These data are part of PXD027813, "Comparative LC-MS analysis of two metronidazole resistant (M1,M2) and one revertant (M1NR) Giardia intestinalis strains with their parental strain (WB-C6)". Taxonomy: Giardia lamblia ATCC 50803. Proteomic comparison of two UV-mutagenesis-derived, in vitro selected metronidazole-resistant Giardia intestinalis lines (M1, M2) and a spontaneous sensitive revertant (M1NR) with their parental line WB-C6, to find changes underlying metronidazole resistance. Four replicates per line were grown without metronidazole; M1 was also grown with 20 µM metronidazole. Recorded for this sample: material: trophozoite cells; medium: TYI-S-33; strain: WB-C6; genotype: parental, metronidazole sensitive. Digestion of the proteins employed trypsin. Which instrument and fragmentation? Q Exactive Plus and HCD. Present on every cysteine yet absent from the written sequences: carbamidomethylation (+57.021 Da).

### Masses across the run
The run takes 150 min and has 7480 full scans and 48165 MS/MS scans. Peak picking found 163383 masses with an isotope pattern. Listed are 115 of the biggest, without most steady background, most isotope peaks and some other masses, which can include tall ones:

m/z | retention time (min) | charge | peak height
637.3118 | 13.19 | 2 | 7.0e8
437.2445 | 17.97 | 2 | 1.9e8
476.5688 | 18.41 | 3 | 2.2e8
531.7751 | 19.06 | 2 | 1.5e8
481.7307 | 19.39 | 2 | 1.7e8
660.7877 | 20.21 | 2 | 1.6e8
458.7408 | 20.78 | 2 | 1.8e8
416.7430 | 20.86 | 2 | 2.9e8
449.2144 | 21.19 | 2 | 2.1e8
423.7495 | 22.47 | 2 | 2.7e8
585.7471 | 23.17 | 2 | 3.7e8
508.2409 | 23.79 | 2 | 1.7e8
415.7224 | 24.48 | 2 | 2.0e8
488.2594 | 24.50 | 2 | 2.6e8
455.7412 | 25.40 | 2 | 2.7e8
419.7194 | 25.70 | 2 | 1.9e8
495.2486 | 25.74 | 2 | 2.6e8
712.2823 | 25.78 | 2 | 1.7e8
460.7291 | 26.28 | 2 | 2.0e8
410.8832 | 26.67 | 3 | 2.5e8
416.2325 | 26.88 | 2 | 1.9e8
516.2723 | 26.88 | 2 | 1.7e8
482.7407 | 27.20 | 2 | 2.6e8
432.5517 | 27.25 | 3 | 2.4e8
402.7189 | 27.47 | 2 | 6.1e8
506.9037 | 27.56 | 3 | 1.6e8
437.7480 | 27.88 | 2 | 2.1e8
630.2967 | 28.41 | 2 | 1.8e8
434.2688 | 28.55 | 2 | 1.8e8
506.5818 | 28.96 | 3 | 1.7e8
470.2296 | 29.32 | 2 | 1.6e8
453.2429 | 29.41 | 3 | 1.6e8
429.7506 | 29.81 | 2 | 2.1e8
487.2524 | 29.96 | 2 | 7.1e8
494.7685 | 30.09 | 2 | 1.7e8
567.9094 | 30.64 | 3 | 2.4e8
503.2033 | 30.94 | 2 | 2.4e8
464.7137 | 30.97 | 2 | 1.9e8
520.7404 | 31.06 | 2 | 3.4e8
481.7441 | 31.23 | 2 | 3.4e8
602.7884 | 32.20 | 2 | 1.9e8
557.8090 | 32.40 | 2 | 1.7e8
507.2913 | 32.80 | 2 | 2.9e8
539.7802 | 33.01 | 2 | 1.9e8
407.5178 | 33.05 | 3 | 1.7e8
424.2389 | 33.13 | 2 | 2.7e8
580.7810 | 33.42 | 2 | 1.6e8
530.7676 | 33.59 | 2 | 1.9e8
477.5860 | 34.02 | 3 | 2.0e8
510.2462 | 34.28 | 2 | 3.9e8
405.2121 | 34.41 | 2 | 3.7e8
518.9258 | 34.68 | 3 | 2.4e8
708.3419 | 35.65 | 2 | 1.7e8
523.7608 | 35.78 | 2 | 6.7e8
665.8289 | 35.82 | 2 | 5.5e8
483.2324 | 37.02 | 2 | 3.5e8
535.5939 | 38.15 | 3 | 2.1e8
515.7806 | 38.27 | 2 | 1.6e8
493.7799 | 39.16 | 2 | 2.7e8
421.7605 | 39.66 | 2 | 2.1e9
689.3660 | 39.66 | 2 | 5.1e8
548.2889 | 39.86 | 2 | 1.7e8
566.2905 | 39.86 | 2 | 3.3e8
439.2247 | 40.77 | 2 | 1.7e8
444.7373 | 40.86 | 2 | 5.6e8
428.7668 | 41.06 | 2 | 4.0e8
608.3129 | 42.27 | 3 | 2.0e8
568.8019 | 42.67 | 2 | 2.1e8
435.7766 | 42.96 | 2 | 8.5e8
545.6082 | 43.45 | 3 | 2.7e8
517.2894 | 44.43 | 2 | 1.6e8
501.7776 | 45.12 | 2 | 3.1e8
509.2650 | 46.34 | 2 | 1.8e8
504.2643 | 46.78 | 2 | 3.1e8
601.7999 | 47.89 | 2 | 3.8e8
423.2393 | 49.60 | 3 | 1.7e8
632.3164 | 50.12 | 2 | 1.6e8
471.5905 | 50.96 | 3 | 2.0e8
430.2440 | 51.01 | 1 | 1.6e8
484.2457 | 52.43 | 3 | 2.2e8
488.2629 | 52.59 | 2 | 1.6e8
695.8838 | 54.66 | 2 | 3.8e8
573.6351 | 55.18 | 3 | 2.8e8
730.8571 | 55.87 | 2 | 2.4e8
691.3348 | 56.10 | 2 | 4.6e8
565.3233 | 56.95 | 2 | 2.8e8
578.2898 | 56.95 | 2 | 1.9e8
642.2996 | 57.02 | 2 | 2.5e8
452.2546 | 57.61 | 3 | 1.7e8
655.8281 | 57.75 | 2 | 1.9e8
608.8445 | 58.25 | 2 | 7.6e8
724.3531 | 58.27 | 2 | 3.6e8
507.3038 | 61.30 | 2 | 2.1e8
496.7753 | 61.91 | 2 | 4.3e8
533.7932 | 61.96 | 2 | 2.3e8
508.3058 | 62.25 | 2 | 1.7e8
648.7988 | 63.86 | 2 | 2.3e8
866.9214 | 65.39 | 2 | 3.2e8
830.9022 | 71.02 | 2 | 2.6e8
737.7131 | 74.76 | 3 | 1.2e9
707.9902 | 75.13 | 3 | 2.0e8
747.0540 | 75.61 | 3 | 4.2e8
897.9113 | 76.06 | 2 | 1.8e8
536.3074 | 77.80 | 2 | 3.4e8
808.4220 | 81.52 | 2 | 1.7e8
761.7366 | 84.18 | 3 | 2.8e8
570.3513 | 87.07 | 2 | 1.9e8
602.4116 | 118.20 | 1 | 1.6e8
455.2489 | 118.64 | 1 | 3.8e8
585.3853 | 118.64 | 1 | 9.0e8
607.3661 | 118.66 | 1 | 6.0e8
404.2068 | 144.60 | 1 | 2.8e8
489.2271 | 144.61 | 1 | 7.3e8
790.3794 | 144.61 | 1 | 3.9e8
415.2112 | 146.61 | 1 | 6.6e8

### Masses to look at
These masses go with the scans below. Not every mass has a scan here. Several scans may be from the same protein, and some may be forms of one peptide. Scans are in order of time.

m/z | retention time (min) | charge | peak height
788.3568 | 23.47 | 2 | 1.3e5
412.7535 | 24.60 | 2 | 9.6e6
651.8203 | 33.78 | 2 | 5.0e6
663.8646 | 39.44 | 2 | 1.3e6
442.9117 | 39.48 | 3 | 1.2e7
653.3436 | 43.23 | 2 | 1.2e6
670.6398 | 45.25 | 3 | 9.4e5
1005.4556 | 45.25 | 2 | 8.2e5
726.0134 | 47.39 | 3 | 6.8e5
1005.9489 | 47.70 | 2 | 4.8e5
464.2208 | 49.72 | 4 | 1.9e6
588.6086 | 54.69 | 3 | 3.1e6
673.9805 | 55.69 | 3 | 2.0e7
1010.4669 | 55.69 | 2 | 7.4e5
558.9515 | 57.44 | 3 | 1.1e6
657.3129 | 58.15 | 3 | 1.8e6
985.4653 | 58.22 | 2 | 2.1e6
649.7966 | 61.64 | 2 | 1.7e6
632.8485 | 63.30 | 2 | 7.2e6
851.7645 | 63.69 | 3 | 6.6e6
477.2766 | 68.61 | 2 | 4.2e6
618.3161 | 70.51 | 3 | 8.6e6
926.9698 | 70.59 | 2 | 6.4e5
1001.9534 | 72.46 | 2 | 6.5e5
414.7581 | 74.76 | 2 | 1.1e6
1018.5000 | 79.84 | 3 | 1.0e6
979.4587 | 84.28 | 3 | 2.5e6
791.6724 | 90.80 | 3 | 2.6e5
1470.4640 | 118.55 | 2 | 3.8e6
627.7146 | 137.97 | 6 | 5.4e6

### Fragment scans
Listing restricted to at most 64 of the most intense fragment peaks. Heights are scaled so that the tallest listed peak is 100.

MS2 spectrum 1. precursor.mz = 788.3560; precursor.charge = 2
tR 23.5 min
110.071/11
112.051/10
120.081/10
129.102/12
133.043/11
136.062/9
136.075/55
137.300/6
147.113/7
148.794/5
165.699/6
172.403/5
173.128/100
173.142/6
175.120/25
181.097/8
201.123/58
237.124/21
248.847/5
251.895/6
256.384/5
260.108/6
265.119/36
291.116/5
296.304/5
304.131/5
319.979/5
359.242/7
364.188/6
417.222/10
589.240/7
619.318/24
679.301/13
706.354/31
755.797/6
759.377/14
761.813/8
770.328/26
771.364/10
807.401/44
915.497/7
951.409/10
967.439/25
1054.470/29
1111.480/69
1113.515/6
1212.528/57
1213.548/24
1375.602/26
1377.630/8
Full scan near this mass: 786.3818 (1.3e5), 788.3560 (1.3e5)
Fragment ions: 173.128 = a2, 1111.480 = y11, 201.123 = b2, 1212.528 = y12, 136.075 = imm(Y), 807.401 = y8, 265.119 = internal-YT, 706.354 = y7, 1054.470 = y10, 1375.602 = y13, 967.439 = y9, 175.120 = y1, 619.318 = y6, 237.124 = internal-YT-CO, 679.301 = y13-H2O²⁺, 133.043 = imm(C(cam)), 417.222 = y4, 364.188 = b3
Candidates, best first: {"TVYTGSCTSTTNGAR": "99%"}

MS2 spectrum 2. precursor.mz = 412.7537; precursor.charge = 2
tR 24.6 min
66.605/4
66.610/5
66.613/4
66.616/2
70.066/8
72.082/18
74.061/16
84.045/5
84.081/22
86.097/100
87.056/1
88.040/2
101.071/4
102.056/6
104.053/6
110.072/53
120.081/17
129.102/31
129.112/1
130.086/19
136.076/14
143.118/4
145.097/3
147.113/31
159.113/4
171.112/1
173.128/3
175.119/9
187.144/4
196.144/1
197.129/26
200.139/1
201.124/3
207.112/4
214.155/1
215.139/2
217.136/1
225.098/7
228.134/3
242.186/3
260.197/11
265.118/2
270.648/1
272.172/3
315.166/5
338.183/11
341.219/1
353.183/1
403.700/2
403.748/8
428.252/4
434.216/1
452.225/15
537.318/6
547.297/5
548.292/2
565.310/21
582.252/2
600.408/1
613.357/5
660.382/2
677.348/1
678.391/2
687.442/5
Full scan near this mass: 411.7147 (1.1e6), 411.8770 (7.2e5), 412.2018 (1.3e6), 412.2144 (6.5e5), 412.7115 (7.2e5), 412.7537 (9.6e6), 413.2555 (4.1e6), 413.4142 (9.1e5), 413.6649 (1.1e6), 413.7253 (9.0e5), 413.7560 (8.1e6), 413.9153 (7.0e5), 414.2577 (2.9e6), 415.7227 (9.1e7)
Fragment ions: 86.097 = imm(L/I), 110.072 = imm(H), 147.113 = y1, 129.102 = y1-H2O, 84.081 = imm(K-NH3), 565.310 = b5, 130.086 = y1-NH3, 452.225 = b4, 260.197 = y2, 338.183 = b3, 403.748 = p-H2O²⁺, 225.098 = b2, 537.318 = a5, 315.166 = internal-SIN, 547.297 = b5-H2O, 687.442 = y6, 428.252 = internal-SINI, 201.124 = internal-SI, 173.128 = internal-SI-CO, 242.186 = y2-H2O, 228.134 = internal-IN, 660.382 = b6-H2O, 678.391 = b6, 600.408 = y5, 341.219 = internal-INI, 200.139 = internal-IN-CO, 87.056 = imm(N), 434.216 = b4-H2O
Candidates, best first: {"HSINILK": "99%"}

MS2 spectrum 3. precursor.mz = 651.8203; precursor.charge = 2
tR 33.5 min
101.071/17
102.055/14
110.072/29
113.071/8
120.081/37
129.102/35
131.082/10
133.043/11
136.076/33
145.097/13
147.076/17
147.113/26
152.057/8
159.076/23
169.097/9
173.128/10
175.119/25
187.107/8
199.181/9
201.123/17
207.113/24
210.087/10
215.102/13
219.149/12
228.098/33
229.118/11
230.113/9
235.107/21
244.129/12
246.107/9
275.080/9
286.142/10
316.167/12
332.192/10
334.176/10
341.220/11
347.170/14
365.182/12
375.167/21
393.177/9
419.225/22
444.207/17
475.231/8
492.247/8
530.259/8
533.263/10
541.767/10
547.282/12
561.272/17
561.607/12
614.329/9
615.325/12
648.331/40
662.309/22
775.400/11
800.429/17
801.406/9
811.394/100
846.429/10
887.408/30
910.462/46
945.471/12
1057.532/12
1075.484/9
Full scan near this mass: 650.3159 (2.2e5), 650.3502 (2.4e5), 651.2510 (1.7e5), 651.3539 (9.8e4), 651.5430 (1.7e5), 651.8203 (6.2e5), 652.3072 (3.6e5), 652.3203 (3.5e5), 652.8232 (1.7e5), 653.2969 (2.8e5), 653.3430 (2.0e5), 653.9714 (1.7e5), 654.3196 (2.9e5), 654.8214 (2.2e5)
Fragment ions: 811.394 = y7, 910.462 = y8, 648.331 = y6, 120.081 = imm(F), 129.102 = y1-H2O, 228.098 = b3-H2O, 136.076 = imm(Y), 147.113 = y1, 207.113 = internal-SF-CO, 159.076 = b2, 419.225 = y4, 375.167 = b4-H2O, 235.107 = internal-SF, 101.071 = imm(Q), 1057.532 = y9, 547.282 = y5, 365.182 = a4, 316.167 = internal-SFV-H2O, 131.082 = a2, 334.176 = internal-SFV, 332.192 = y3, 393.177 = b4, 230.113 = internal-TQ, 246.107 = b3, 530.259 = y5-NH3, 492.247 = b5
Candidates, best first: {"ASSFVYTQSGQK": "99%"}

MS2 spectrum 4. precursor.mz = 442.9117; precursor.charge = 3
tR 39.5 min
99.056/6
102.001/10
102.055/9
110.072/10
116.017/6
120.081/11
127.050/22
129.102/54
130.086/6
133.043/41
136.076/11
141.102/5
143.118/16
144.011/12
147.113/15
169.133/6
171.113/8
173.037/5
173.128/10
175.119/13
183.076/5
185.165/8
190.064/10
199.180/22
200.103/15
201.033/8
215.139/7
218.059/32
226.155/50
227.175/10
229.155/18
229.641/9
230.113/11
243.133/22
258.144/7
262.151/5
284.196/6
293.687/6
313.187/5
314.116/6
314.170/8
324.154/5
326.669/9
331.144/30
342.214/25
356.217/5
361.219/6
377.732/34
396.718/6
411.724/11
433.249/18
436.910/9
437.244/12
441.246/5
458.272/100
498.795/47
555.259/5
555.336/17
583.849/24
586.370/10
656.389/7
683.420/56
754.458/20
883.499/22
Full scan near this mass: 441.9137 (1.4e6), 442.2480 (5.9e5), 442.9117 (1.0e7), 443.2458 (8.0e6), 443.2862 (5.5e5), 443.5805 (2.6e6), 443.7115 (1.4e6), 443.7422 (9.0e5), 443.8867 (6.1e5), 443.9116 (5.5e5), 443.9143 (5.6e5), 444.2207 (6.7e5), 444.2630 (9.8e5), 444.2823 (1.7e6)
Fragment ions: 458.272 = y4, 683.420 = y6, 226.155 = internal-PK, 498.795 = y9²⁺, 133.043 = a1, 377.732 = y7²⁺, 218.059 = b2, 331.144 = b3, 342.214 = y6²⁺, 583.849 = y11²⁺, 243.133 = internal-IE, 883.499 = y8, 199.180 = internal-LI-CO, 754.458 = y7, 433.249 = y8-H2O²⁺, 555.336 = y10²⁺, 143.118 = internal-GL-CO, 175.119 = y1, 437.244 = p-H2O³⁺+i, 190.064 = a2, 586.370 = y5, 227.175 = internal-LI, 436.910 = p-H2O³⁺, 102.055 = imm(E), 229.641 = y4²⁺, 171.113 = internal-GL, 314.170 = internal-IEA, 215.139 = internal-IE-CO, 293.687 = y5²⁺, 284.196 = internal-GLI, 361.219 = y3, 555.259 = b5-H2O, 356.217 = internal-LIE, 441.246 = y4-NH3, 262.151 = y2
Candidates, best first: {"CGLIEAPKPVSR": "99%"}

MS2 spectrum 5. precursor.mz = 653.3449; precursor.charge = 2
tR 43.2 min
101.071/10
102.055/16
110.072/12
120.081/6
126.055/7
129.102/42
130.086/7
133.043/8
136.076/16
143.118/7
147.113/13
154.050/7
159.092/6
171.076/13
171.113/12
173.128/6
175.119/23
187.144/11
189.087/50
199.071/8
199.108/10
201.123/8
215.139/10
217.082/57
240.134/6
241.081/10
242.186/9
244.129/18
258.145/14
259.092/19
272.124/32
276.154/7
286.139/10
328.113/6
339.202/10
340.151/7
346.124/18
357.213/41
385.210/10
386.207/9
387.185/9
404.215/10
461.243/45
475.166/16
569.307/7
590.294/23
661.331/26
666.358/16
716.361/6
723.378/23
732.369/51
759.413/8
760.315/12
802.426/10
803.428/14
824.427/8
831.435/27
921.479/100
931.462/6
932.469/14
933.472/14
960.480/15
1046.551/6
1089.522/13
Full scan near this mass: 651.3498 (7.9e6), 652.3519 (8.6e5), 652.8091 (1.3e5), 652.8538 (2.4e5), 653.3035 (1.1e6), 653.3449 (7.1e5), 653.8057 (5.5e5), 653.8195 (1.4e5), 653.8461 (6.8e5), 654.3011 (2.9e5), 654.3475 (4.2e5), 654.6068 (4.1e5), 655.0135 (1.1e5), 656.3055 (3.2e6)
Fragment ions: 921.479 = y9, 461.243 = y9²⁺, 357.213 = a4, 272.124 = internal-N[+0.9840]GV, 175.119 = y1, 723.378 = y7, 102.055 = imm(E), 666.358 = y6, 258.145 = a3, 385.210 = b4, 286.139 = b3, 824.427 = y8, 201.123 = a2, 569.307 = y5
Candidates, best first: {"LN[+0.9840]GVPTGPPPAER": "98%"}

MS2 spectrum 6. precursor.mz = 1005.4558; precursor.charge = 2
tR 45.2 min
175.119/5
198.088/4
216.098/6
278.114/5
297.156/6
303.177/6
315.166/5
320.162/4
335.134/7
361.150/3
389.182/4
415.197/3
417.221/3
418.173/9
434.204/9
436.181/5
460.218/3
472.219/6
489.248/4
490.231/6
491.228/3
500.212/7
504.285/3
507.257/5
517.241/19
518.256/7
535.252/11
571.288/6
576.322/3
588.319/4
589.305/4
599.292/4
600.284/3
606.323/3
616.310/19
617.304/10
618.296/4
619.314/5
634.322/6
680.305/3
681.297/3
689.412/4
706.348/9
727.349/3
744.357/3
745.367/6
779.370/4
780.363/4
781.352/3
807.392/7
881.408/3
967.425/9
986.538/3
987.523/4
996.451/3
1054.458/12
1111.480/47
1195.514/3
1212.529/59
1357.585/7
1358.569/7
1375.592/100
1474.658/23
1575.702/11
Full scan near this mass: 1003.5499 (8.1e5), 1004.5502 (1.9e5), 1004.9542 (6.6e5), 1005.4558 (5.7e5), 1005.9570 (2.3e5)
Fragment ions: 1375.592 = y13, 1212.529 = y12, 1111.480 = y11, 1474.658 = y14, 517.241 = b5-H2O, 616.310 = b6-H2O, 1054.458 = y10, 535.252 = b5, 1575.702 = y15, 967.425 = y9, 434.204 = b4, 706.348 = y7, 1358.569 = y13-NH3, 807.392 = y8, 1357.585 = y13-H2O, 335.134 = internal-GYN, 216.098 = internal-NT, 634.322 = b6, 303.177 = y3, 297.156 = internal-NTV-H2O, 436.181 = internal-GYNT, 619.314 = y6, 278.114 = internal-YN, 175.119 = y1, 507.257 = a5, 315.166 = internal-NTV, 198.088 = internal-NT-H2O, 780.363 = b7-NH3, 320.162 = b3, 779.370 = b7-H2O, 606.323 = a6, 417.221 = y4, 996.451 = p-NH3²⁺, 881.408 = b8-NH3
Candidates, best first: {"VGYNTVYTGSCTSTTNGAR isolated at M+1": "99%"}

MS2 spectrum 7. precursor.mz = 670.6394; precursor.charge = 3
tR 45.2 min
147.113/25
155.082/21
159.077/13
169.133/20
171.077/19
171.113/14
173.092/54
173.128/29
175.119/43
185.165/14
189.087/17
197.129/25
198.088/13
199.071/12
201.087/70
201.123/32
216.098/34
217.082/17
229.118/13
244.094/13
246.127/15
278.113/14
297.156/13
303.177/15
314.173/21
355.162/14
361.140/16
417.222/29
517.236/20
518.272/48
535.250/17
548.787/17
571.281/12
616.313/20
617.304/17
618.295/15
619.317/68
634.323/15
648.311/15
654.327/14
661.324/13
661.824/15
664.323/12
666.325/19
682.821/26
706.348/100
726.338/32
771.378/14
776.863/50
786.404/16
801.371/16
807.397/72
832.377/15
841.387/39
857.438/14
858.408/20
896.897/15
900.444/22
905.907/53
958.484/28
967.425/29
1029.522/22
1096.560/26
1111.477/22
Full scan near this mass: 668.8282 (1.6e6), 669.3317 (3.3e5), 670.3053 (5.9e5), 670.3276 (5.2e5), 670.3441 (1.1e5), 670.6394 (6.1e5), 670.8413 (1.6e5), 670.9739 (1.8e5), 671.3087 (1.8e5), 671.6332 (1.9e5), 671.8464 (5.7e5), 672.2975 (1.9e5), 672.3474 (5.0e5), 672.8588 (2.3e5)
Fragment ions: 706.348 = y7, 807.397 = y8, 619.317 = y6, 518.272 = y5, 175.119 = y1, 967.425 = y9, 417.222 = y4, 1111.477 = y11, 616.313 = b6-H2O, 517.236 = b5-H2O, 535.250 = b5, 634.323 = b6, 303.177 = y3
Candidates, best first: {"VGYNTVYTGSCTSTTNGAR isolated at M+1": "99%"}

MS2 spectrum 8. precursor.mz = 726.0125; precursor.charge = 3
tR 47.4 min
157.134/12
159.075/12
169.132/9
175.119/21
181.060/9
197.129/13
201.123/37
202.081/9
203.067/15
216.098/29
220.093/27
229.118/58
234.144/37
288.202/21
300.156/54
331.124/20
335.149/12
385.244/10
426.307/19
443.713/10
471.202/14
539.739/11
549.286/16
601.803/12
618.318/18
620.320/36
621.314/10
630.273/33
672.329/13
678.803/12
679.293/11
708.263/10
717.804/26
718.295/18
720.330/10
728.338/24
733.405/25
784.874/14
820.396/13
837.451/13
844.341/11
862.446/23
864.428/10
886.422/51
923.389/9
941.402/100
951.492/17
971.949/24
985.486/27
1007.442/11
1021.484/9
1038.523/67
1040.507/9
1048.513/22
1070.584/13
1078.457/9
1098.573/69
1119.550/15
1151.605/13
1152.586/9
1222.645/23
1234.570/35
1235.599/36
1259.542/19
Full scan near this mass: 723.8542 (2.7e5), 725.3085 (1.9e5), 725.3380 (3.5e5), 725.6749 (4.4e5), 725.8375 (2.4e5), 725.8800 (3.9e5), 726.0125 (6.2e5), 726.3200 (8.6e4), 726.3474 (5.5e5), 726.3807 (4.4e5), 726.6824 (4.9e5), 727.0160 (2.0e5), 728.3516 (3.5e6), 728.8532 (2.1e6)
Fragment ions: 941.402 = y8, 1098.573 = b9, 886.422 = b7, 234.144 = y2, 985.486 = b8, 971.949 = b16²⁺, 618.318 = b10²⁺, 471.202 = y8²⁺, 672.329 = b5, 539.739 = y9²⁺, 844.341 = y7, 443.713 = b7²⁺, 708.263 = internal-PGCTYE, 720.330 = p-NH3³⁺, 923.389 = y8-H2O, 1078.457 = y9
Candidates, best first: {"RQQCVVDVLHPGCTYESK": "90%"}

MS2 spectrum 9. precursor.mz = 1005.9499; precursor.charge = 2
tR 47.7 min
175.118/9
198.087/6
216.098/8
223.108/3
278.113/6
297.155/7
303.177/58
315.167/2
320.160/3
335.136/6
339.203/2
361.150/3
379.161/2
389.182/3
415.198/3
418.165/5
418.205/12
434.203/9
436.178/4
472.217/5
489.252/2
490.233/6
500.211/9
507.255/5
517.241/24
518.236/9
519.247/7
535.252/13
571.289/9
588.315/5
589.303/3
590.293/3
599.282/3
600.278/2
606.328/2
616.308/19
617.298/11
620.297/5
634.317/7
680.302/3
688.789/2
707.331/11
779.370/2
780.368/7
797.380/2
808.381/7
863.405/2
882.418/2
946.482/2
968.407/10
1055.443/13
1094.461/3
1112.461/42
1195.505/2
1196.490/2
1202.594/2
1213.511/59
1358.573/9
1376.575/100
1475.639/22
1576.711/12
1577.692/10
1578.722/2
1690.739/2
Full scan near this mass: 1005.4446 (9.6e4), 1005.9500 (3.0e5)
Fragment ions: 1376.575 = y13, 1213.511 = y12, 303.177 = y3, 1112.461 = y11, 517.241 = b5-H2O, 1475.639 = y14, 616.308 = b6-H2O, 1055.443 = y10, 535.252 = b5, 418.205 = y4, 617.298 = b6-NH3, 707.331 = y7, 968.407 = y9, 434.203 = b4, 1358.573 = y13-H2O, 175.118 = y1, 216.098 = internal-NT, 634.317 = b6, 780.368 = b7-H2O+i, 808.381 = y8, 519.247 = y5, 297.155 = internal-NTV-H2O, 335.136 = internal-GYN, 198.087 = internal-NT-H2O, 278.113 = internal-YN, 620.297 = y6, 507.255 = a5, 361.150 = internal-YNT-H2O, 320.160 = b3, 1094.461 = y11-H2O, 1196.490 = y12-NH3, 379.161 = internal-YNT, 1690.739 = y16, 315.167 = internal-NTV, 1195.505 = y12-H2O, 797.380 = b7, 779.370 = b7-H2O, 606.328 = a6, 688.789 = y13²⁺
Candidates, best first: {"VGYNTVYTGSCTSTTN[+0.9840]GAR isolated at M+1": "80%"}

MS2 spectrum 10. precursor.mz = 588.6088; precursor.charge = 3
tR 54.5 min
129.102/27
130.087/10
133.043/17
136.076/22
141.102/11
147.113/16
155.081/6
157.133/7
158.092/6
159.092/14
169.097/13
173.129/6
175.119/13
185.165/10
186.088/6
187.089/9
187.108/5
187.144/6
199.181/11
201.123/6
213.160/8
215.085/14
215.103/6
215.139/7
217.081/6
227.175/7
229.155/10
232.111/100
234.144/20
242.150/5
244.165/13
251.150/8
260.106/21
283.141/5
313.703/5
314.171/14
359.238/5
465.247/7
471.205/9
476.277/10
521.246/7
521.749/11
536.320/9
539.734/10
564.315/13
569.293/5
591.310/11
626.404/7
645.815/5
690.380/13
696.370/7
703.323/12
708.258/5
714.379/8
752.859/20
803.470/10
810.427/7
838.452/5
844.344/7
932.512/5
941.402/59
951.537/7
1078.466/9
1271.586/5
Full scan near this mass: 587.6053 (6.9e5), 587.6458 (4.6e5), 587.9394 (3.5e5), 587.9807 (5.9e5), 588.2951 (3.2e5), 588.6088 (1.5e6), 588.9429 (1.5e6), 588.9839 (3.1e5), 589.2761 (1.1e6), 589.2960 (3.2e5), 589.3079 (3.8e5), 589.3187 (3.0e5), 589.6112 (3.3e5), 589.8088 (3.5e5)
Compared with scan 8, the neutral mass is about 412.21 Da lighter. The peaks in common include that scan's y2, y7, y8, y8²⁺, y9 and y9²⁺.
Fragment ions: 232.111 = a2, 941.402 = y8, 129.102 = y1-H2O, 136.076 = imm(Y), 260.106 = b2, 752.859 = y13²⁺, 234.144 = y2, 133.043 = a1, 147.113 = y1, 314.171 = internal-VVD, 703.323 = y12²⁺, 130.087 = y1-NH3, 539.734 = y9²⁺, 185.165 = internal-VL-CO, 471.205 = y8²⁺, 1078.466 = y9, 213.160 = internal-VL, 251.150 = internal-LH, 844.344 = y7, 465.247 = internal-DVLH, 215.103 = internal-VD, 217.081 = internal-ES, 155.081 = internal-PG, 645.815 = y11²⁺, 187.108 = internal-VD-CO
Candidates, best first: {"CVVDVLHPGCTYESK": "99%"}

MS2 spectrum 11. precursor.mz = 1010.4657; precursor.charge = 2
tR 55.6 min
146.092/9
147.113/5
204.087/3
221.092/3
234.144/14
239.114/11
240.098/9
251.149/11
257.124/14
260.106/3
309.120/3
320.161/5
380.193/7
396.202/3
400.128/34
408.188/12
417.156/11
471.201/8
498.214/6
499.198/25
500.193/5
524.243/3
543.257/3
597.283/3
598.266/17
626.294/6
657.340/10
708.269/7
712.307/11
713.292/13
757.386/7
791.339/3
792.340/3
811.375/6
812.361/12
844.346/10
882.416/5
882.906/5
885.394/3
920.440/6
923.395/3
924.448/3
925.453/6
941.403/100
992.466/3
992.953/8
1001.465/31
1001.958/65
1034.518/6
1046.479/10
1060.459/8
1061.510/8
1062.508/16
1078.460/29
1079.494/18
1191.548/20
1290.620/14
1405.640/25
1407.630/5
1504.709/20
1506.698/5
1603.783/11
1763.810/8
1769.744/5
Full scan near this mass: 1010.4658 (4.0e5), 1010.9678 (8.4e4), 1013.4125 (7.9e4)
Relative to scan 8, this peptide measures about 156.10 Da lighter. Recurring here: scan 8's y2, y7, y8, y8²⁺ and y9.
Fragment ions: 941.403 = y8, 1001.958 = p-NH3²⁺, 400.128 = b3-NH3, 1001.465 = p-H2O²⁺, 1078.460 = y9, 499.198 = b4-NH3, 1405.640 = y12, 1504.709 = y13, 1191.548 = y10, 598.266 = b5-NH3, 1062.508 = b9-NH3, 234.144 = y2, 257.124 = b2, 1290.620 = y11, 713.292 = b6-NH3, 812.361 = b7-NH3, 251.149 = internal-LH, 712.307 = b6-H2O, 417.156 = b3, 1603.783 = y14, 239.114 = b2-H2O, 844.346 = y7, 240.098 = b2-NH3, 1060.459 = y9-H2O, 1061.510 = b9-H2O, 471.201 = y8²⁺, 1763.810 = y15, 708.269 = internal-PGCTYE, 925.453 = b8-NH3, 811.375 = b7-H2O, 498.214 = b4-H2O, 882.416 = y15²⁺, 147.113 = y1, 1769.744 = b15-NH3, 923.395 = y8-H2O, 260.106 = internal-CV, 924.448 = b8-H2O, 885.394 = b15-NH3²⁺, 597.283 = b5-H2O
Candidates, best first: {"QQCVVDVLHPGCTYESK": "99%"}

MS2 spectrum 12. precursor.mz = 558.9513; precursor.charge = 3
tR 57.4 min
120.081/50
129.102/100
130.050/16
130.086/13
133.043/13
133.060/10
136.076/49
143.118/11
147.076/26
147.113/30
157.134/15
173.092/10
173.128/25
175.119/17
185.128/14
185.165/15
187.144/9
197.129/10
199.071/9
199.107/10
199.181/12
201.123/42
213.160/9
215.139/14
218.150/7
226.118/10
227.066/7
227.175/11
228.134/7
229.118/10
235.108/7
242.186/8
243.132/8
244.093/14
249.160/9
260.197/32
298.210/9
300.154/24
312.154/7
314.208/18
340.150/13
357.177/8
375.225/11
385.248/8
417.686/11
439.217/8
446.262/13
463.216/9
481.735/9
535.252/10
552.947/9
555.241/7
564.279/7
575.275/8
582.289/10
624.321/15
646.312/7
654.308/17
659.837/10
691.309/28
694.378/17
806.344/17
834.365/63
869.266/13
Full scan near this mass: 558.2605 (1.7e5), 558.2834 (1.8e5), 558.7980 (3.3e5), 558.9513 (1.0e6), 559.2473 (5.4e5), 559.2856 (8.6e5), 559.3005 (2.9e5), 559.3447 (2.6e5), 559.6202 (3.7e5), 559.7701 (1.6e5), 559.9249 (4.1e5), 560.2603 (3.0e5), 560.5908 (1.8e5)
Fragment ions: 129.102 = y1-H2O, 834.365 = y7, 147.113 = y1, 300.154 = internal-DLA, 624.321 = y11²⁺, 244.093 = b2, 130.086 = y1-NH3, 340.150 = b3-NH3, 133.043 = imm(C(cam)), 417.686 = y7²⁺, 582.289 = b6-H2O, 659.837 = y12²⁺, 535.252 = y4, 552.947 = p-H2O³⁺, 481.735 = y8²⁺, 357.177 = b3, 227.066 = b2-NH3
Candidates, best first: {"QDLATALKPSDLCDK": "99%"}

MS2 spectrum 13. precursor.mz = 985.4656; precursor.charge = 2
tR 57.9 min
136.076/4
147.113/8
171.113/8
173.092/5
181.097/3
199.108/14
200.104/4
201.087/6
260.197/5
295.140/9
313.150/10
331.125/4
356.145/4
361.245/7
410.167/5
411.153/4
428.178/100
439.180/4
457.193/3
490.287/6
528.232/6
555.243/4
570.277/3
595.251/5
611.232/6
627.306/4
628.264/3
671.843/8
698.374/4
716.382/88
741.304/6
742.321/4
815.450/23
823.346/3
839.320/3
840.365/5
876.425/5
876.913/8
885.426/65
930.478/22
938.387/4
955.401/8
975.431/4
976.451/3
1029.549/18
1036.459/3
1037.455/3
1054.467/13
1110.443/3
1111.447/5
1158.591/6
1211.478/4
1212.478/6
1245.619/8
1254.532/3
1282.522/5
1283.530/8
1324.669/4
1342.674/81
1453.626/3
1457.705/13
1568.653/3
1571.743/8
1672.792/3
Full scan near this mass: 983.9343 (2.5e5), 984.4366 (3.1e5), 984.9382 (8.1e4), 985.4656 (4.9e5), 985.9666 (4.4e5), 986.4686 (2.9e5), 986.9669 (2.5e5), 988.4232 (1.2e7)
Fragment ions: 428.178 = internal-PTND, 716.382 = y6, 1342.674 = y12, 885.426 = y16²⁺, 815.450 = y7, 930.478 = y8, 1029.549 = y9, 199.108 = internal-PT, 1457.705 = y13, 313.150 = internal-PTN, 295.140 = internal-PTN-H2O, 671.843 = y12²⁺, 1571.743 = y14, 876.913 = y16-NH3²⁺, 171.113 = internal-PT-CO, 147.113 = y1, 1245.619 = y11, 361.245 = y3, 490.287 = y4, 528.232 = internal-PSEVD, 1158.591 = y10, 611.232 = b6-NH3, 201.087 = b2, 260.197 = y2, 876.425 = y16-H2O²⁺, 173.092 = a2, 698.374 = y6-H2O, 1324.669 = y12-H2O, 331.125 = internal-TND, 356.145 = internal-PEE, 570.277 = internal-PEETL, 181.097 = internal-PT-H2O, 1672.792 = y15, 628.264 = b6, 457.193 = internal-PEET, 976.451 = p-H2O²⁺
Candidates, best first: {"AEPTNDPSEVDVPEETLK": "99%"}

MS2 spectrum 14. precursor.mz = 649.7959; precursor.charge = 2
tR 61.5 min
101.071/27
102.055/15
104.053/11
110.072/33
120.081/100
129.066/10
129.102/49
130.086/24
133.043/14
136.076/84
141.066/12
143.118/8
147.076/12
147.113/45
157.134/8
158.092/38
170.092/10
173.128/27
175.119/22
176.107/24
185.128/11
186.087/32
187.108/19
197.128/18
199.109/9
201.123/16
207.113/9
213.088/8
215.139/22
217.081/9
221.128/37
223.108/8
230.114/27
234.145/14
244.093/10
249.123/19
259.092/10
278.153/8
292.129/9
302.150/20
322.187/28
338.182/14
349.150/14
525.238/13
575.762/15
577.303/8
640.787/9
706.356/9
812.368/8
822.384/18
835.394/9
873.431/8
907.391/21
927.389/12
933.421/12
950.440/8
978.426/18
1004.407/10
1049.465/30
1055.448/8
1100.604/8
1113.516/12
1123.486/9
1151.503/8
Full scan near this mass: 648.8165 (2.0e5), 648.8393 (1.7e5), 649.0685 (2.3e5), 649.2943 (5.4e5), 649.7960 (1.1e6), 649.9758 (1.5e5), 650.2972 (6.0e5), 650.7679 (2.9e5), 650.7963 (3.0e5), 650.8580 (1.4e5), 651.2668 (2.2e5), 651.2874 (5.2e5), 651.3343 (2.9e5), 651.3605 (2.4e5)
Fragment ions: 136.076 = imm(Y), 129.102 = y1-H2O, 147.113 = y1, 158.092 = a2, 186.087 = b2, 101.071 = imm(Q), 130.086 = y1-NH3, 822.384 = y7, 349.150 = b3, 1113.516 = y9, 933.421 = y8-NH3, 104.053 = imm(M), 1004.407 = b9-NH3, 640.787 = p-H2O²⁺, 950.440 = y8, 278.153 = y2, 577.303 = y5
Candidates, best first: {"NAYQNMDALMK": "99%"}

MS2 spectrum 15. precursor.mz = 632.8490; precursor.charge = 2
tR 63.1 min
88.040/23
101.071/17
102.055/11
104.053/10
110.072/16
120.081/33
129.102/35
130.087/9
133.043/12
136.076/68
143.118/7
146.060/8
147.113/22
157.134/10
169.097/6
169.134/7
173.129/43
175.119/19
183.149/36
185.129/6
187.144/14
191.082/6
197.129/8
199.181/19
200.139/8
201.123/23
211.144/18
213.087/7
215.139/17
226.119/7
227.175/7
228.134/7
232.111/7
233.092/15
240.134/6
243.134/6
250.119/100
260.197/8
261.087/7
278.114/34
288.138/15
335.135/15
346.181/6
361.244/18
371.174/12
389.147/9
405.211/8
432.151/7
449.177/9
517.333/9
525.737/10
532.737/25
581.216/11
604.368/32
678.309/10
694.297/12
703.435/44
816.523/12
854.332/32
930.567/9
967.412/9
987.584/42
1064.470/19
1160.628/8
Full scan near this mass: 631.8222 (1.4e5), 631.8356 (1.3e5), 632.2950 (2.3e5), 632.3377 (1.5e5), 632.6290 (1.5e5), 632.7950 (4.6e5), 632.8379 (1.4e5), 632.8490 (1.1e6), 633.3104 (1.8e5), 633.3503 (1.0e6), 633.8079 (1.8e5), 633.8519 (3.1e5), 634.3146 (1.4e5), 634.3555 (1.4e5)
Fragment ions: 250.119 = a2, 136.076 = imm(Y), 703.435 = y7, 173.129 = internal-VT-CO, 987.584 = y10, 129.102 = y1-H2O, 278.114 = b2, 604.368 = y6, 201.123 = internal-VT, 147.113 = y1, 361.244 = y3, 215.139 = internal-TL, 335.135 = b3, 187.144 = internal-TL-CO, 816.523 = y8, 517.333 = y5, 930.567 = y9, 130.087 = y1-NH3, 449.177 = b4, 260.197 = y2, 197.129 = internal-TL-H2O, 200.139 = internal-NI-CO, 432.151 = b4-NH3, 228.134 = internal-NI, 261.087 = b2-NH3
Candidates, best first: {"NYGNIVSGVTLK": "99%"}

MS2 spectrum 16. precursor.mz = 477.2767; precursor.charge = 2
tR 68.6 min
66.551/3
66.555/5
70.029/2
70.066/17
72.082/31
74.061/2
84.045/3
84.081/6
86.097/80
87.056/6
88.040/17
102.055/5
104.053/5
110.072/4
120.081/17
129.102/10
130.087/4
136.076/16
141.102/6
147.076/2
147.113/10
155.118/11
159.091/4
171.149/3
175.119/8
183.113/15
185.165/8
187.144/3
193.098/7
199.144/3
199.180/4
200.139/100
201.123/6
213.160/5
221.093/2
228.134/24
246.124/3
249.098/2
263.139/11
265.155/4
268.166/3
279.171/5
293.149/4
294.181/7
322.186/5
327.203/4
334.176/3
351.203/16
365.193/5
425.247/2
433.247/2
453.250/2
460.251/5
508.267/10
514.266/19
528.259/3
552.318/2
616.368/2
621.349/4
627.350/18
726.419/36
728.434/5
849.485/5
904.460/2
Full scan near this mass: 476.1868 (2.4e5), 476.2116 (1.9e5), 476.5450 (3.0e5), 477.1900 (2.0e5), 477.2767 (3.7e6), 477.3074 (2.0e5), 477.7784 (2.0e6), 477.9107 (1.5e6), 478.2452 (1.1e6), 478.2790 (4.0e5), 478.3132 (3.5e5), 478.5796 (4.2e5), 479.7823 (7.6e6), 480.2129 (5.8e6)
Fragment ions: 200.139 = a2, 86.097 = imm(L/I), 726.419 = y6, 72.082 = imm(V), 228.134 = b2, 514.266 = y4, 627.350 = y5, 120.081 = imm(F), 136.076 = imm(Y), 351.203 = y3, 147.113 = y1, 129.102 = y1-H2O, 185.165 = internal-IV-CO, 294.181 = y2, 193.098 = internal-YG-CO, 84.081 = imm(K-NH3), 87.056 = a1, 213.160 = internal-IV, 327.203 = b3, 130.087 = y1-NH3, 334.176 = y3-NH3, 433.247 = internal-VLYG, 221.093 = internal-YG
Candidates, best first: {"NIVLYGFK": "99%"}
Apparently also in the isolation window: VQHYPGELWFR (3+), giving 175.119 = y1, 322.186 = y2, 365.193 = b3, 508.267 = y3, 528.259 = b4, 621.349 = y4

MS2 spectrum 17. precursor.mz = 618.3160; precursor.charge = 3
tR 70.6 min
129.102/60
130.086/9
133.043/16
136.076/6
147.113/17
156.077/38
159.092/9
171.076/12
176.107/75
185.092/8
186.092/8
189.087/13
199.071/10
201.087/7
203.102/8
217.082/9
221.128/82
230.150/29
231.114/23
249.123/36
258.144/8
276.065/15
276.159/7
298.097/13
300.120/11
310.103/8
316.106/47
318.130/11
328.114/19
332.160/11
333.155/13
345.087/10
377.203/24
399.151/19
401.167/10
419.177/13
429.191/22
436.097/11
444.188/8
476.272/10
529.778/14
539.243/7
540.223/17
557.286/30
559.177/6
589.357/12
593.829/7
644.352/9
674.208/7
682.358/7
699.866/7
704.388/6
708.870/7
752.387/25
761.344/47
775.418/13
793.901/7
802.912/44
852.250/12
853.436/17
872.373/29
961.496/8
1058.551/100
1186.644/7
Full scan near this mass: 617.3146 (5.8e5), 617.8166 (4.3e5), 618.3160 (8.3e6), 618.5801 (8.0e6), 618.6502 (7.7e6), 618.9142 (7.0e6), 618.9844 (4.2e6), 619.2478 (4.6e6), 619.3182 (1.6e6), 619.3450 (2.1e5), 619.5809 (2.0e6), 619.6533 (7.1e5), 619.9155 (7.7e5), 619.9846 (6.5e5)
Fragment ions: 1058.551 = y9, 221.128 = a2, 129.102 = y1-H2O, 802.912 = y14²⁺, 249.123 = b2, 230.150 = internal-TK, 752.387 = y13²⁺, 377.203 = y3, 231.114 = b2-H2O, 853.436 = y15²⁺, 147.113 = y1, 529.778 = y9²⁺, 419.177 = internal-TTSE, 775.418 = y7, 189.087 = internal-TS, 589.357 = y5, 171.076 = internal-TS-H2O, 300.120 = internal-TSE-H2O, 318.130 = internal-TSE, 332.160 = b3-H2O, 476.272 = y4, 199.071 = internal-SE-H2O, 130.086 = y1-NH3, 159.092 = imm(W), 217.082 = internal-SE, 644.352 = y11²⁺, 258.144 = y2-H2O, 185.092 = internal-TT-H2O, 961.496 = y8, 203.102 = internal-TT, 276.159 = y2, 793.901 = y14-H2O²⁺, 593.829 = y10²⁺, 682.358 = internal-PWADLV, 1186.644 = y10, 699.866 = y12-H2O²⁺, 708.870 = y12²⁺, 704.388 = y6
Candidates, best first: {"FTTSETKPWADLVTEK": "99%"}

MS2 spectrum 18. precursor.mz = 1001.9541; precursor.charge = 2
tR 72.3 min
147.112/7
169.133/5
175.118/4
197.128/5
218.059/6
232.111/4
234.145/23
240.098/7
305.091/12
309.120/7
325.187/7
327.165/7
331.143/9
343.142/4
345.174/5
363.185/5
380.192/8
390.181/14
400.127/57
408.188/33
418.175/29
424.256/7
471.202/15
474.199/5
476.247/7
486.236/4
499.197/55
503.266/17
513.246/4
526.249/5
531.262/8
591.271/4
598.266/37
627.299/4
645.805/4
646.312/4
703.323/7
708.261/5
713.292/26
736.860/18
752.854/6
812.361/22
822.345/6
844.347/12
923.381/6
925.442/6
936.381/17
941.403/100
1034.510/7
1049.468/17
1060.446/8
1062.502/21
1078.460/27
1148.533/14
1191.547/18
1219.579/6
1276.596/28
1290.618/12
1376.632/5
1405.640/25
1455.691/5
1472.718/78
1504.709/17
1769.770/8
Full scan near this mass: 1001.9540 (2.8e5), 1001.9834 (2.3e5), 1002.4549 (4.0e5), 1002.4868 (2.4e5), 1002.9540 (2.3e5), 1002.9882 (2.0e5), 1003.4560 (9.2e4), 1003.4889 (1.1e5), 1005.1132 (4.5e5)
Compared with scan 11, this peptide measures about 17.02 Da lighter. The peaks in common include scan 11's y7, y8, y8²⁺, y9, y10, y11, y12 and y13. Shifted by that mass: scan 11's b2 to 240.098, b3 to 400.127.
Fragment ions: 941.403 = y8, 400.127 = b3, 499.197 = b4, 598.266 = b5, 1078.460 = y9, 713.292 = b6, 1405.640 = y12, 234.145 = y2, 812.361 = b7, 1062.502 = b9, 1191.547 = y10, 1504.709 = y13, 471.202 = y8²⁺, 844.347 = y7, 1290.618 = y11, 1769.770 = b15, 1060.446 = y9-H2O, 1034.510 = a9, 147.112 = y1, 240.098 = b2, 703.323 = y12²⁺, 218.059 = internal-GC, 752.854 = y13²⁺, 925.442 = b8, 363.185 = y3, 474.199 = internal-CVVD, 708.261 = internal-PGCTYE, 345.174 = y3-H2O, 526.249 = y4, 627.299 = y5, 646.312 = y11²⁺+i, 645.805 = y11²⁺
Candidates, best first: {"[-17.0265]-QQCVVDVLHPGCTYESK": "99%"}

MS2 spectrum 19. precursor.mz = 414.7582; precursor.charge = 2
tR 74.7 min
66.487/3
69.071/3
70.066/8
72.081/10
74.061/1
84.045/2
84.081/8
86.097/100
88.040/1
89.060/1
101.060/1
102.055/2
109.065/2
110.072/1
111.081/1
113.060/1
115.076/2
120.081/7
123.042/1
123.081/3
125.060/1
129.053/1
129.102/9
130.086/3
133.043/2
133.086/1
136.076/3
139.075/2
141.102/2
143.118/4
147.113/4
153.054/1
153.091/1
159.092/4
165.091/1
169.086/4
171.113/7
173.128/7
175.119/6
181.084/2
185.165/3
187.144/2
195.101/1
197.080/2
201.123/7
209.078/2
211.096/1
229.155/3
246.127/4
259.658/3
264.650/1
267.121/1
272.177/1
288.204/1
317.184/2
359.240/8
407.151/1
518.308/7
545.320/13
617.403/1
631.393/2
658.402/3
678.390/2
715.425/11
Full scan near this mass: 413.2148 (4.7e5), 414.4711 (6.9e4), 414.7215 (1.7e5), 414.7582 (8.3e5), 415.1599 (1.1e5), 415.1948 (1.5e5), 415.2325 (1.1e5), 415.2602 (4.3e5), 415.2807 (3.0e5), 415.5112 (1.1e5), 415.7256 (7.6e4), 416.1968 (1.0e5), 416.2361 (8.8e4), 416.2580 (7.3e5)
Fragment ions: 86.097 = imm(L/I), 545.320 = y4, 715.425 = y6, 359.240 = y3, 171.113 = b2, 175.119 = y1, 159.092 = imm(W), 143.118 = a2, 658.402 = y5, 288.204 = y2, 264.650 = y4-NH3²⁺
Candidates, best first: {"IGLWALR": "99%"}

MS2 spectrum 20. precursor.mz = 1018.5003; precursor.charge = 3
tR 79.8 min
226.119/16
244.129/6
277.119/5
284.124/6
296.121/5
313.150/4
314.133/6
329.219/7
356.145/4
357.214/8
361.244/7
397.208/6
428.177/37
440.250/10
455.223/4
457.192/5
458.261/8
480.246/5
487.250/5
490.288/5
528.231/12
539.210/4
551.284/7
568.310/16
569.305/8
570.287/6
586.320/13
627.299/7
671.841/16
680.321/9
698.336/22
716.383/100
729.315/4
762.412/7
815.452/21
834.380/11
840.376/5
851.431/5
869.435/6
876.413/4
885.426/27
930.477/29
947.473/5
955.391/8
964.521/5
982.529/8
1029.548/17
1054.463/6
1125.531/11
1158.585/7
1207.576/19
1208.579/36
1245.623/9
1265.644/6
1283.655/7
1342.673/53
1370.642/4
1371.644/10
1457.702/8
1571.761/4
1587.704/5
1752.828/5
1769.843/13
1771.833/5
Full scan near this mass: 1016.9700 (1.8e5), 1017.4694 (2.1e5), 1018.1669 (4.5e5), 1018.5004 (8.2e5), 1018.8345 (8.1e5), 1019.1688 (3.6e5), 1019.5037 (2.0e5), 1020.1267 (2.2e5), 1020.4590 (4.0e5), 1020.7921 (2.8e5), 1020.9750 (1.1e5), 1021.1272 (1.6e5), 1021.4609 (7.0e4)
Fragment ions: 716.383 = y6, 1342.673 = y12, 428.177 = internal-PTND, 930.477 = y8, 885.426 = y16²⁺, 815.452 = y7, 1029.548 = y9, 671.841 = y12²⁺, 568.310 = b6-H2O, 226.119 = b3-H2O, 586.320 = b6, 1769.843 = y16, 528.231 = internal-PSEVD, 440.250 = b5-H2O, 1245.623 = y11, 357.214 = b4, 1457.702 = y13, 458.261 = b5, 982.529 = b10, 1158.585 = y10, 627.299 = internal-PSEVDV, 1283.655 = b13, 361.244 = y3, 329.219 = a4, 244.129 = b3, 314.133 = internal-PSE, 284.124 = internal-PDA, 397.208 = internal-PDAL, 1265.644 = b13-H2O, 869.435 = b9, 490.288 = y4, 1752.828 = y16-NH3, 851.431 = b9-H2O, 457.192 = internal-PEET, 876.413 = y16-H2O²⁺, 313.150 = internal-PTN, 356.145 = internal-PEE
Candidates, best first: {"ATALTQPDALTAEPTNDPSEVDVPEETLK isolated at M+1": "99%"}

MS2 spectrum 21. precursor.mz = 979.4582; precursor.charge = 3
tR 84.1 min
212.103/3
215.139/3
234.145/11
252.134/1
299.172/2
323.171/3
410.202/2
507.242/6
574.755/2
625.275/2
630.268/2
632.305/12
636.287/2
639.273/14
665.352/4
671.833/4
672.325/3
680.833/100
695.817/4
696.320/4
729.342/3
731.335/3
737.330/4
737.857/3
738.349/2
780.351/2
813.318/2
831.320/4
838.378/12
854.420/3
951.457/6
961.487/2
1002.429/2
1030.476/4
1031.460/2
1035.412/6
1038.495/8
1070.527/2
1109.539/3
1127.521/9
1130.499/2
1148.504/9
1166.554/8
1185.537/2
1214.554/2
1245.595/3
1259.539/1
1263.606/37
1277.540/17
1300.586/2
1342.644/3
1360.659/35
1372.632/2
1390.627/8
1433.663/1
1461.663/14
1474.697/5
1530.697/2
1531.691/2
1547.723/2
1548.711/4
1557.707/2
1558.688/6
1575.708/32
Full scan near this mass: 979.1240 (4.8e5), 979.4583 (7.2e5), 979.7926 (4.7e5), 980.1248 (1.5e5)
Fragment ions: 680.833 = y14²⁺, 1263.606 = y13, 1360.659 = y14, 1575.708 = b15, 1277.540 = b12, 1461.663 = b14, 639.273 = b12²⁺, 632.305 = y13²⁺, 838.378 = y8, 234.145 = y2, 1148.504 = b11, 1038.495 = y10, 1390.627 = b13, 1166.554 = y12, 507.242 = y5, 951.457 = y9, 1035.412 = b10, 1558.688 = b15-NH3, 1474.697 = y15, 737.330 = y7, 671.833 = y14-H2O²⁺, 696.320 = b13²⁺+i, 695.817 = b13²⁺, 831.320 = b8, 1245.595 = y13-H2O, 323.171 = internal-PPGA, 731.335 = b14²⁺, 1109.539 = y11, 672.325 = y14-NH3²⁺, 729.342 = y15-NH3²⁺, 1342.644 = y14-H2O, 215.139 = internal-IT, 737.857 = y15²⁺, 212.103 = internal-NP, 1557.707 = b15-H2O, 636.287 = y6, 1130.499 = b11-H2O, 574.755 = b11²⁺, 630.268 = b12-H2O²⁺, 299.172 = internal-LAN, 410.202 = internal-PPGAS, 813.318 = b8-H2O, 1259.539 = b12-H2O, 252.134 = internal-PPG, 1433.663 = a14
Candidates, best first: {"AGFDDTSHFGIELANPPGASITTETGDSK isolated at M+1": "99%"}

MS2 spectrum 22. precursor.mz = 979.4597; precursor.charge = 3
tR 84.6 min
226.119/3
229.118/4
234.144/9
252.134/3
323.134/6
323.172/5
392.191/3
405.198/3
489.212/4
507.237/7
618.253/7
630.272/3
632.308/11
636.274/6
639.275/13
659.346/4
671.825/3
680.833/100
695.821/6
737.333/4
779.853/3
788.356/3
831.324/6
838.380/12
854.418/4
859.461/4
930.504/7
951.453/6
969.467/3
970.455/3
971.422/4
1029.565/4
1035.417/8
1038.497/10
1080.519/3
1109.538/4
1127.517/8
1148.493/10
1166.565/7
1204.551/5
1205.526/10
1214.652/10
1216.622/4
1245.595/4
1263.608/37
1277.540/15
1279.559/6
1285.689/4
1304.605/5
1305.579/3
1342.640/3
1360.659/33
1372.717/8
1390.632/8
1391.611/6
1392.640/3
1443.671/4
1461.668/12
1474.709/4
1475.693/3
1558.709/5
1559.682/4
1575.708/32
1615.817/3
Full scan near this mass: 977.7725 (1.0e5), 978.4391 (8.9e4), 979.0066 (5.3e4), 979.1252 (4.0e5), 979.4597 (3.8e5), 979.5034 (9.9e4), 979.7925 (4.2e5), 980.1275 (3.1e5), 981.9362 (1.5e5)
Fragment ions: 680.833 = y14²⁺, 1263.608 = y13, 1360.659 = y14, 1575.708 = b15, 1277.540 = b12, 639.275 = b12²⁺, 838.380 = y8, 1461.668 = b14, 632.308 = y13²⁺, 1038.497 = y10, 1148.493 = b11, 234.144 = y2, 1390.632 = b13, 1035.417 = b10, 1166.565 = y12, 507.237 = y5, 695.821 = b13²⁺, 831.324 = b8, 951.453 = y9, 636.274 = y6, 323.172 = internal-PPGA, 1474.709 = y15, 1443.671 = b14-H2O, 1109.538 = y11, 737.333 = y7, 1245.595 = y13-H2O, 630.272 = b12-H2O²⁺, 671.825 = y14-H2O²⁺, 788.356 = b15²⁺, 779.853 = b15-NH3²⁺, 1342.640 = y14-H2O, 226.119 = internal-PGA, 252.134 = internal-PPG
Candidates, best first: {"AGFDDTSHFGIELANPPGASITTETGDSK isolated at M+1": "99%"}

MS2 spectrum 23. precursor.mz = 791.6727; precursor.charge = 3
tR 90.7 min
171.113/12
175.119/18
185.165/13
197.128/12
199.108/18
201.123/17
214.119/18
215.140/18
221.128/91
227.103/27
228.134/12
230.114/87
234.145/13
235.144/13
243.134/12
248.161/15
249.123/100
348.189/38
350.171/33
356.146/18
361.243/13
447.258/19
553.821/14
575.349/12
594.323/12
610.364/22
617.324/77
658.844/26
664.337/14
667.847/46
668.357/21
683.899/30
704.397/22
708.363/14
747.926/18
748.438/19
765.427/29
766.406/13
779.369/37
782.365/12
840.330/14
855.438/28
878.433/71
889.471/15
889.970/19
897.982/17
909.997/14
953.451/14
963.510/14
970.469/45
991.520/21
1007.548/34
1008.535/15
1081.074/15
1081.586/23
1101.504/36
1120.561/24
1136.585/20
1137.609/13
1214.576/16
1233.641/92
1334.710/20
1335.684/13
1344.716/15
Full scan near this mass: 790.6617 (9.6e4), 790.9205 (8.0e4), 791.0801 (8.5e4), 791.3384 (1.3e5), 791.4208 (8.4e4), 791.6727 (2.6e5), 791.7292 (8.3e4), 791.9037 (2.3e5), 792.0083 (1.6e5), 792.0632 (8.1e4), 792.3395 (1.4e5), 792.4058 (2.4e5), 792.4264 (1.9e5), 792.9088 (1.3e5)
Fragment ions: 249.123 = b2, 221.128 = a2, 970.469 = y8, 348.189 = y3, 1101.504 = y9, 855.438 = y7, 447.258 = y4, 1214.576 = y10, 840.330 = b8, 708.363 = y6, 953.451 = y8-NH3, 234.145 = y2, 594.323 = y5
Candidates, best first: {"FTCTSGEGASCLMDFNFVNSK isolated at M+1": "99%"}

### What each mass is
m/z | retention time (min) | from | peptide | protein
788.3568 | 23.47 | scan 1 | TVYTGSCTSTTNGAR | Uncharacterized protein (A0A644F557)
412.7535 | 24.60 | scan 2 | HSINILK | Uncharacterized protein (A0A644F557)
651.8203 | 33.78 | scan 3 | ASSFVYTQSGQK | Uncharacterized protein (A0A644F557)
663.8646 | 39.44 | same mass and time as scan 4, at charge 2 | CGLIEAPKPVSR | Ribosomal protein S24 (A8B593)
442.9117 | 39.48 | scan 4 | CGLIEAPKPVSR | Ribosomal protein S24 (A8B593)
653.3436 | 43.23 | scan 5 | LN[+0.9840]GVPTGPPPAER | Uncharacterized protein (A0A644F557)
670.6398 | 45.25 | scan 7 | VGYNTVYTGSCTSTTNGAR isolated at M+1 | Uncharacterized protein (A0A644F557)
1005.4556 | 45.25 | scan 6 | VGYNTVYTGSCTSTTNGAR isolated at M+1 | Uncharacterized protein (A0A644F557)
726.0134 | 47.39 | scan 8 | RQQCVVDVLHPGCTYESK | Ribosomal protein S24 (A8B593)
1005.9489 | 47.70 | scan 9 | VGYNTVYTGSCTSTTN[+0.9840]GAR isolated at M+1 (uncertain) | Uncharacterized protein (A0A644F557), if the peptide is right
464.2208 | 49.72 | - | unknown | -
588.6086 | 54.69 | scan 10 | CVVDVLHPGCTYESK | Ribosomal protein S24 (A8B593)
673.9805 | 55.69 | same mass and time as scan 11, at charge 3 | QQCVVDVLHPGCTYESK | Ribosomal protein S24 (A8B593)
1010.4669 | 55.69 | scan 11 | QQCVVDVLHPGCTYESK | Ribosomal protein S24 (A8B593)
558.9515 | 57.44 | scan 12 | QDLATALKPSDLCDK | ADP-ribosylation factor like protein 2a (A8BBS6)
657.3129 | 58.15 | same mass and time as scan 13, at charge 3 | AEPTNDPSEVDVPEETLK | Uncharacterized protein (A0A644F557)
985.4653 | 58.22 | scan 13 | AEPTNDPSEVDVPEETLK | Uncharacterized protein (A0A644F557)
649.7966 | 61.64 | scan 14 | NAYQNMDALMK | Ribosomal protein S24 (A8B593)
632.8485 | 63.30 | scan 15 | NYGNIVSGVTLK | Uncharacterized protein (A0A644F557)
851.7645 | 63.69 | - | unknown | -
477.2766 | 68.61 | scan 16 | NIVLYGFK | Ribosomal protein S24 (A8B593)
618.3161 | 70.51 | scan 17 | FTTSETKPWADLVTEK | Uncharacterized protein (A0A644F557)
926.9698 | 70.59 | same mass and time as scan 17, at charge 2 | FTTSETKPWADLVTEK | Uncharacterized protein (A0A644F557)
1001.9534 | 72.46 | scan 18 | [-17.0265]-QQCVVDVLHPGCTYESK | Ribosomal protein S24 (A8B593)
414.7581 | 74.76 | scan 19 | IGLWALR | ADP-ribosylation factor like protein 2a (A8BBS6)
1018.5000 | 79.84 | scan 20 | ATALTQPDALTAEPTNDPSEVDVPEETLK isolated at M+1 | Uncharacterized protein (A0A644F557)
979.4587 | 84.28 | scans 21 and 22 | AGFDDTSHFGIELANPPGASITTETGDSK isolated at M+1 | Uncharacterized protein (A0A644F557)
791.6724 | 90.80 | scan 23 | FTCTSGEGASCLMDFNFVNSK isolated at M+1 | Uncharacterized protein (A0A644F557)
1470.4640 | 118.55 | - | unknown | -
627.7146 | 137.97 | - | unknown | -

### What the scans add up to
- Scans 1, 2, 3, 5, 6, 7, 13, 15, 17, 20, 21, 22 and 23: 11 peptides of Uncharacterized protein (GL50803_0087519, A0A644F557). These scans cover residues 27-45, 58-93, 109-157, 165-177, 211-222 and 285-313 of its 317 residues. Scan 9 may belong here too.
- Scans 4, 8, 10, 11, 14, 16 and 18: 6 peptides of Ribosomal protein S24 (GL50803_0010367, A8B593). These scans cover residues 19-36, 54-61, 74-84 and 94-105 of its 132 residues.
- Scans 12 and 19: 2 peptides of ADP-ribosylation factor like protein 2a (GL50803_0013478, A8BBS6). These scans cover residues 128-149 of its 179 residues.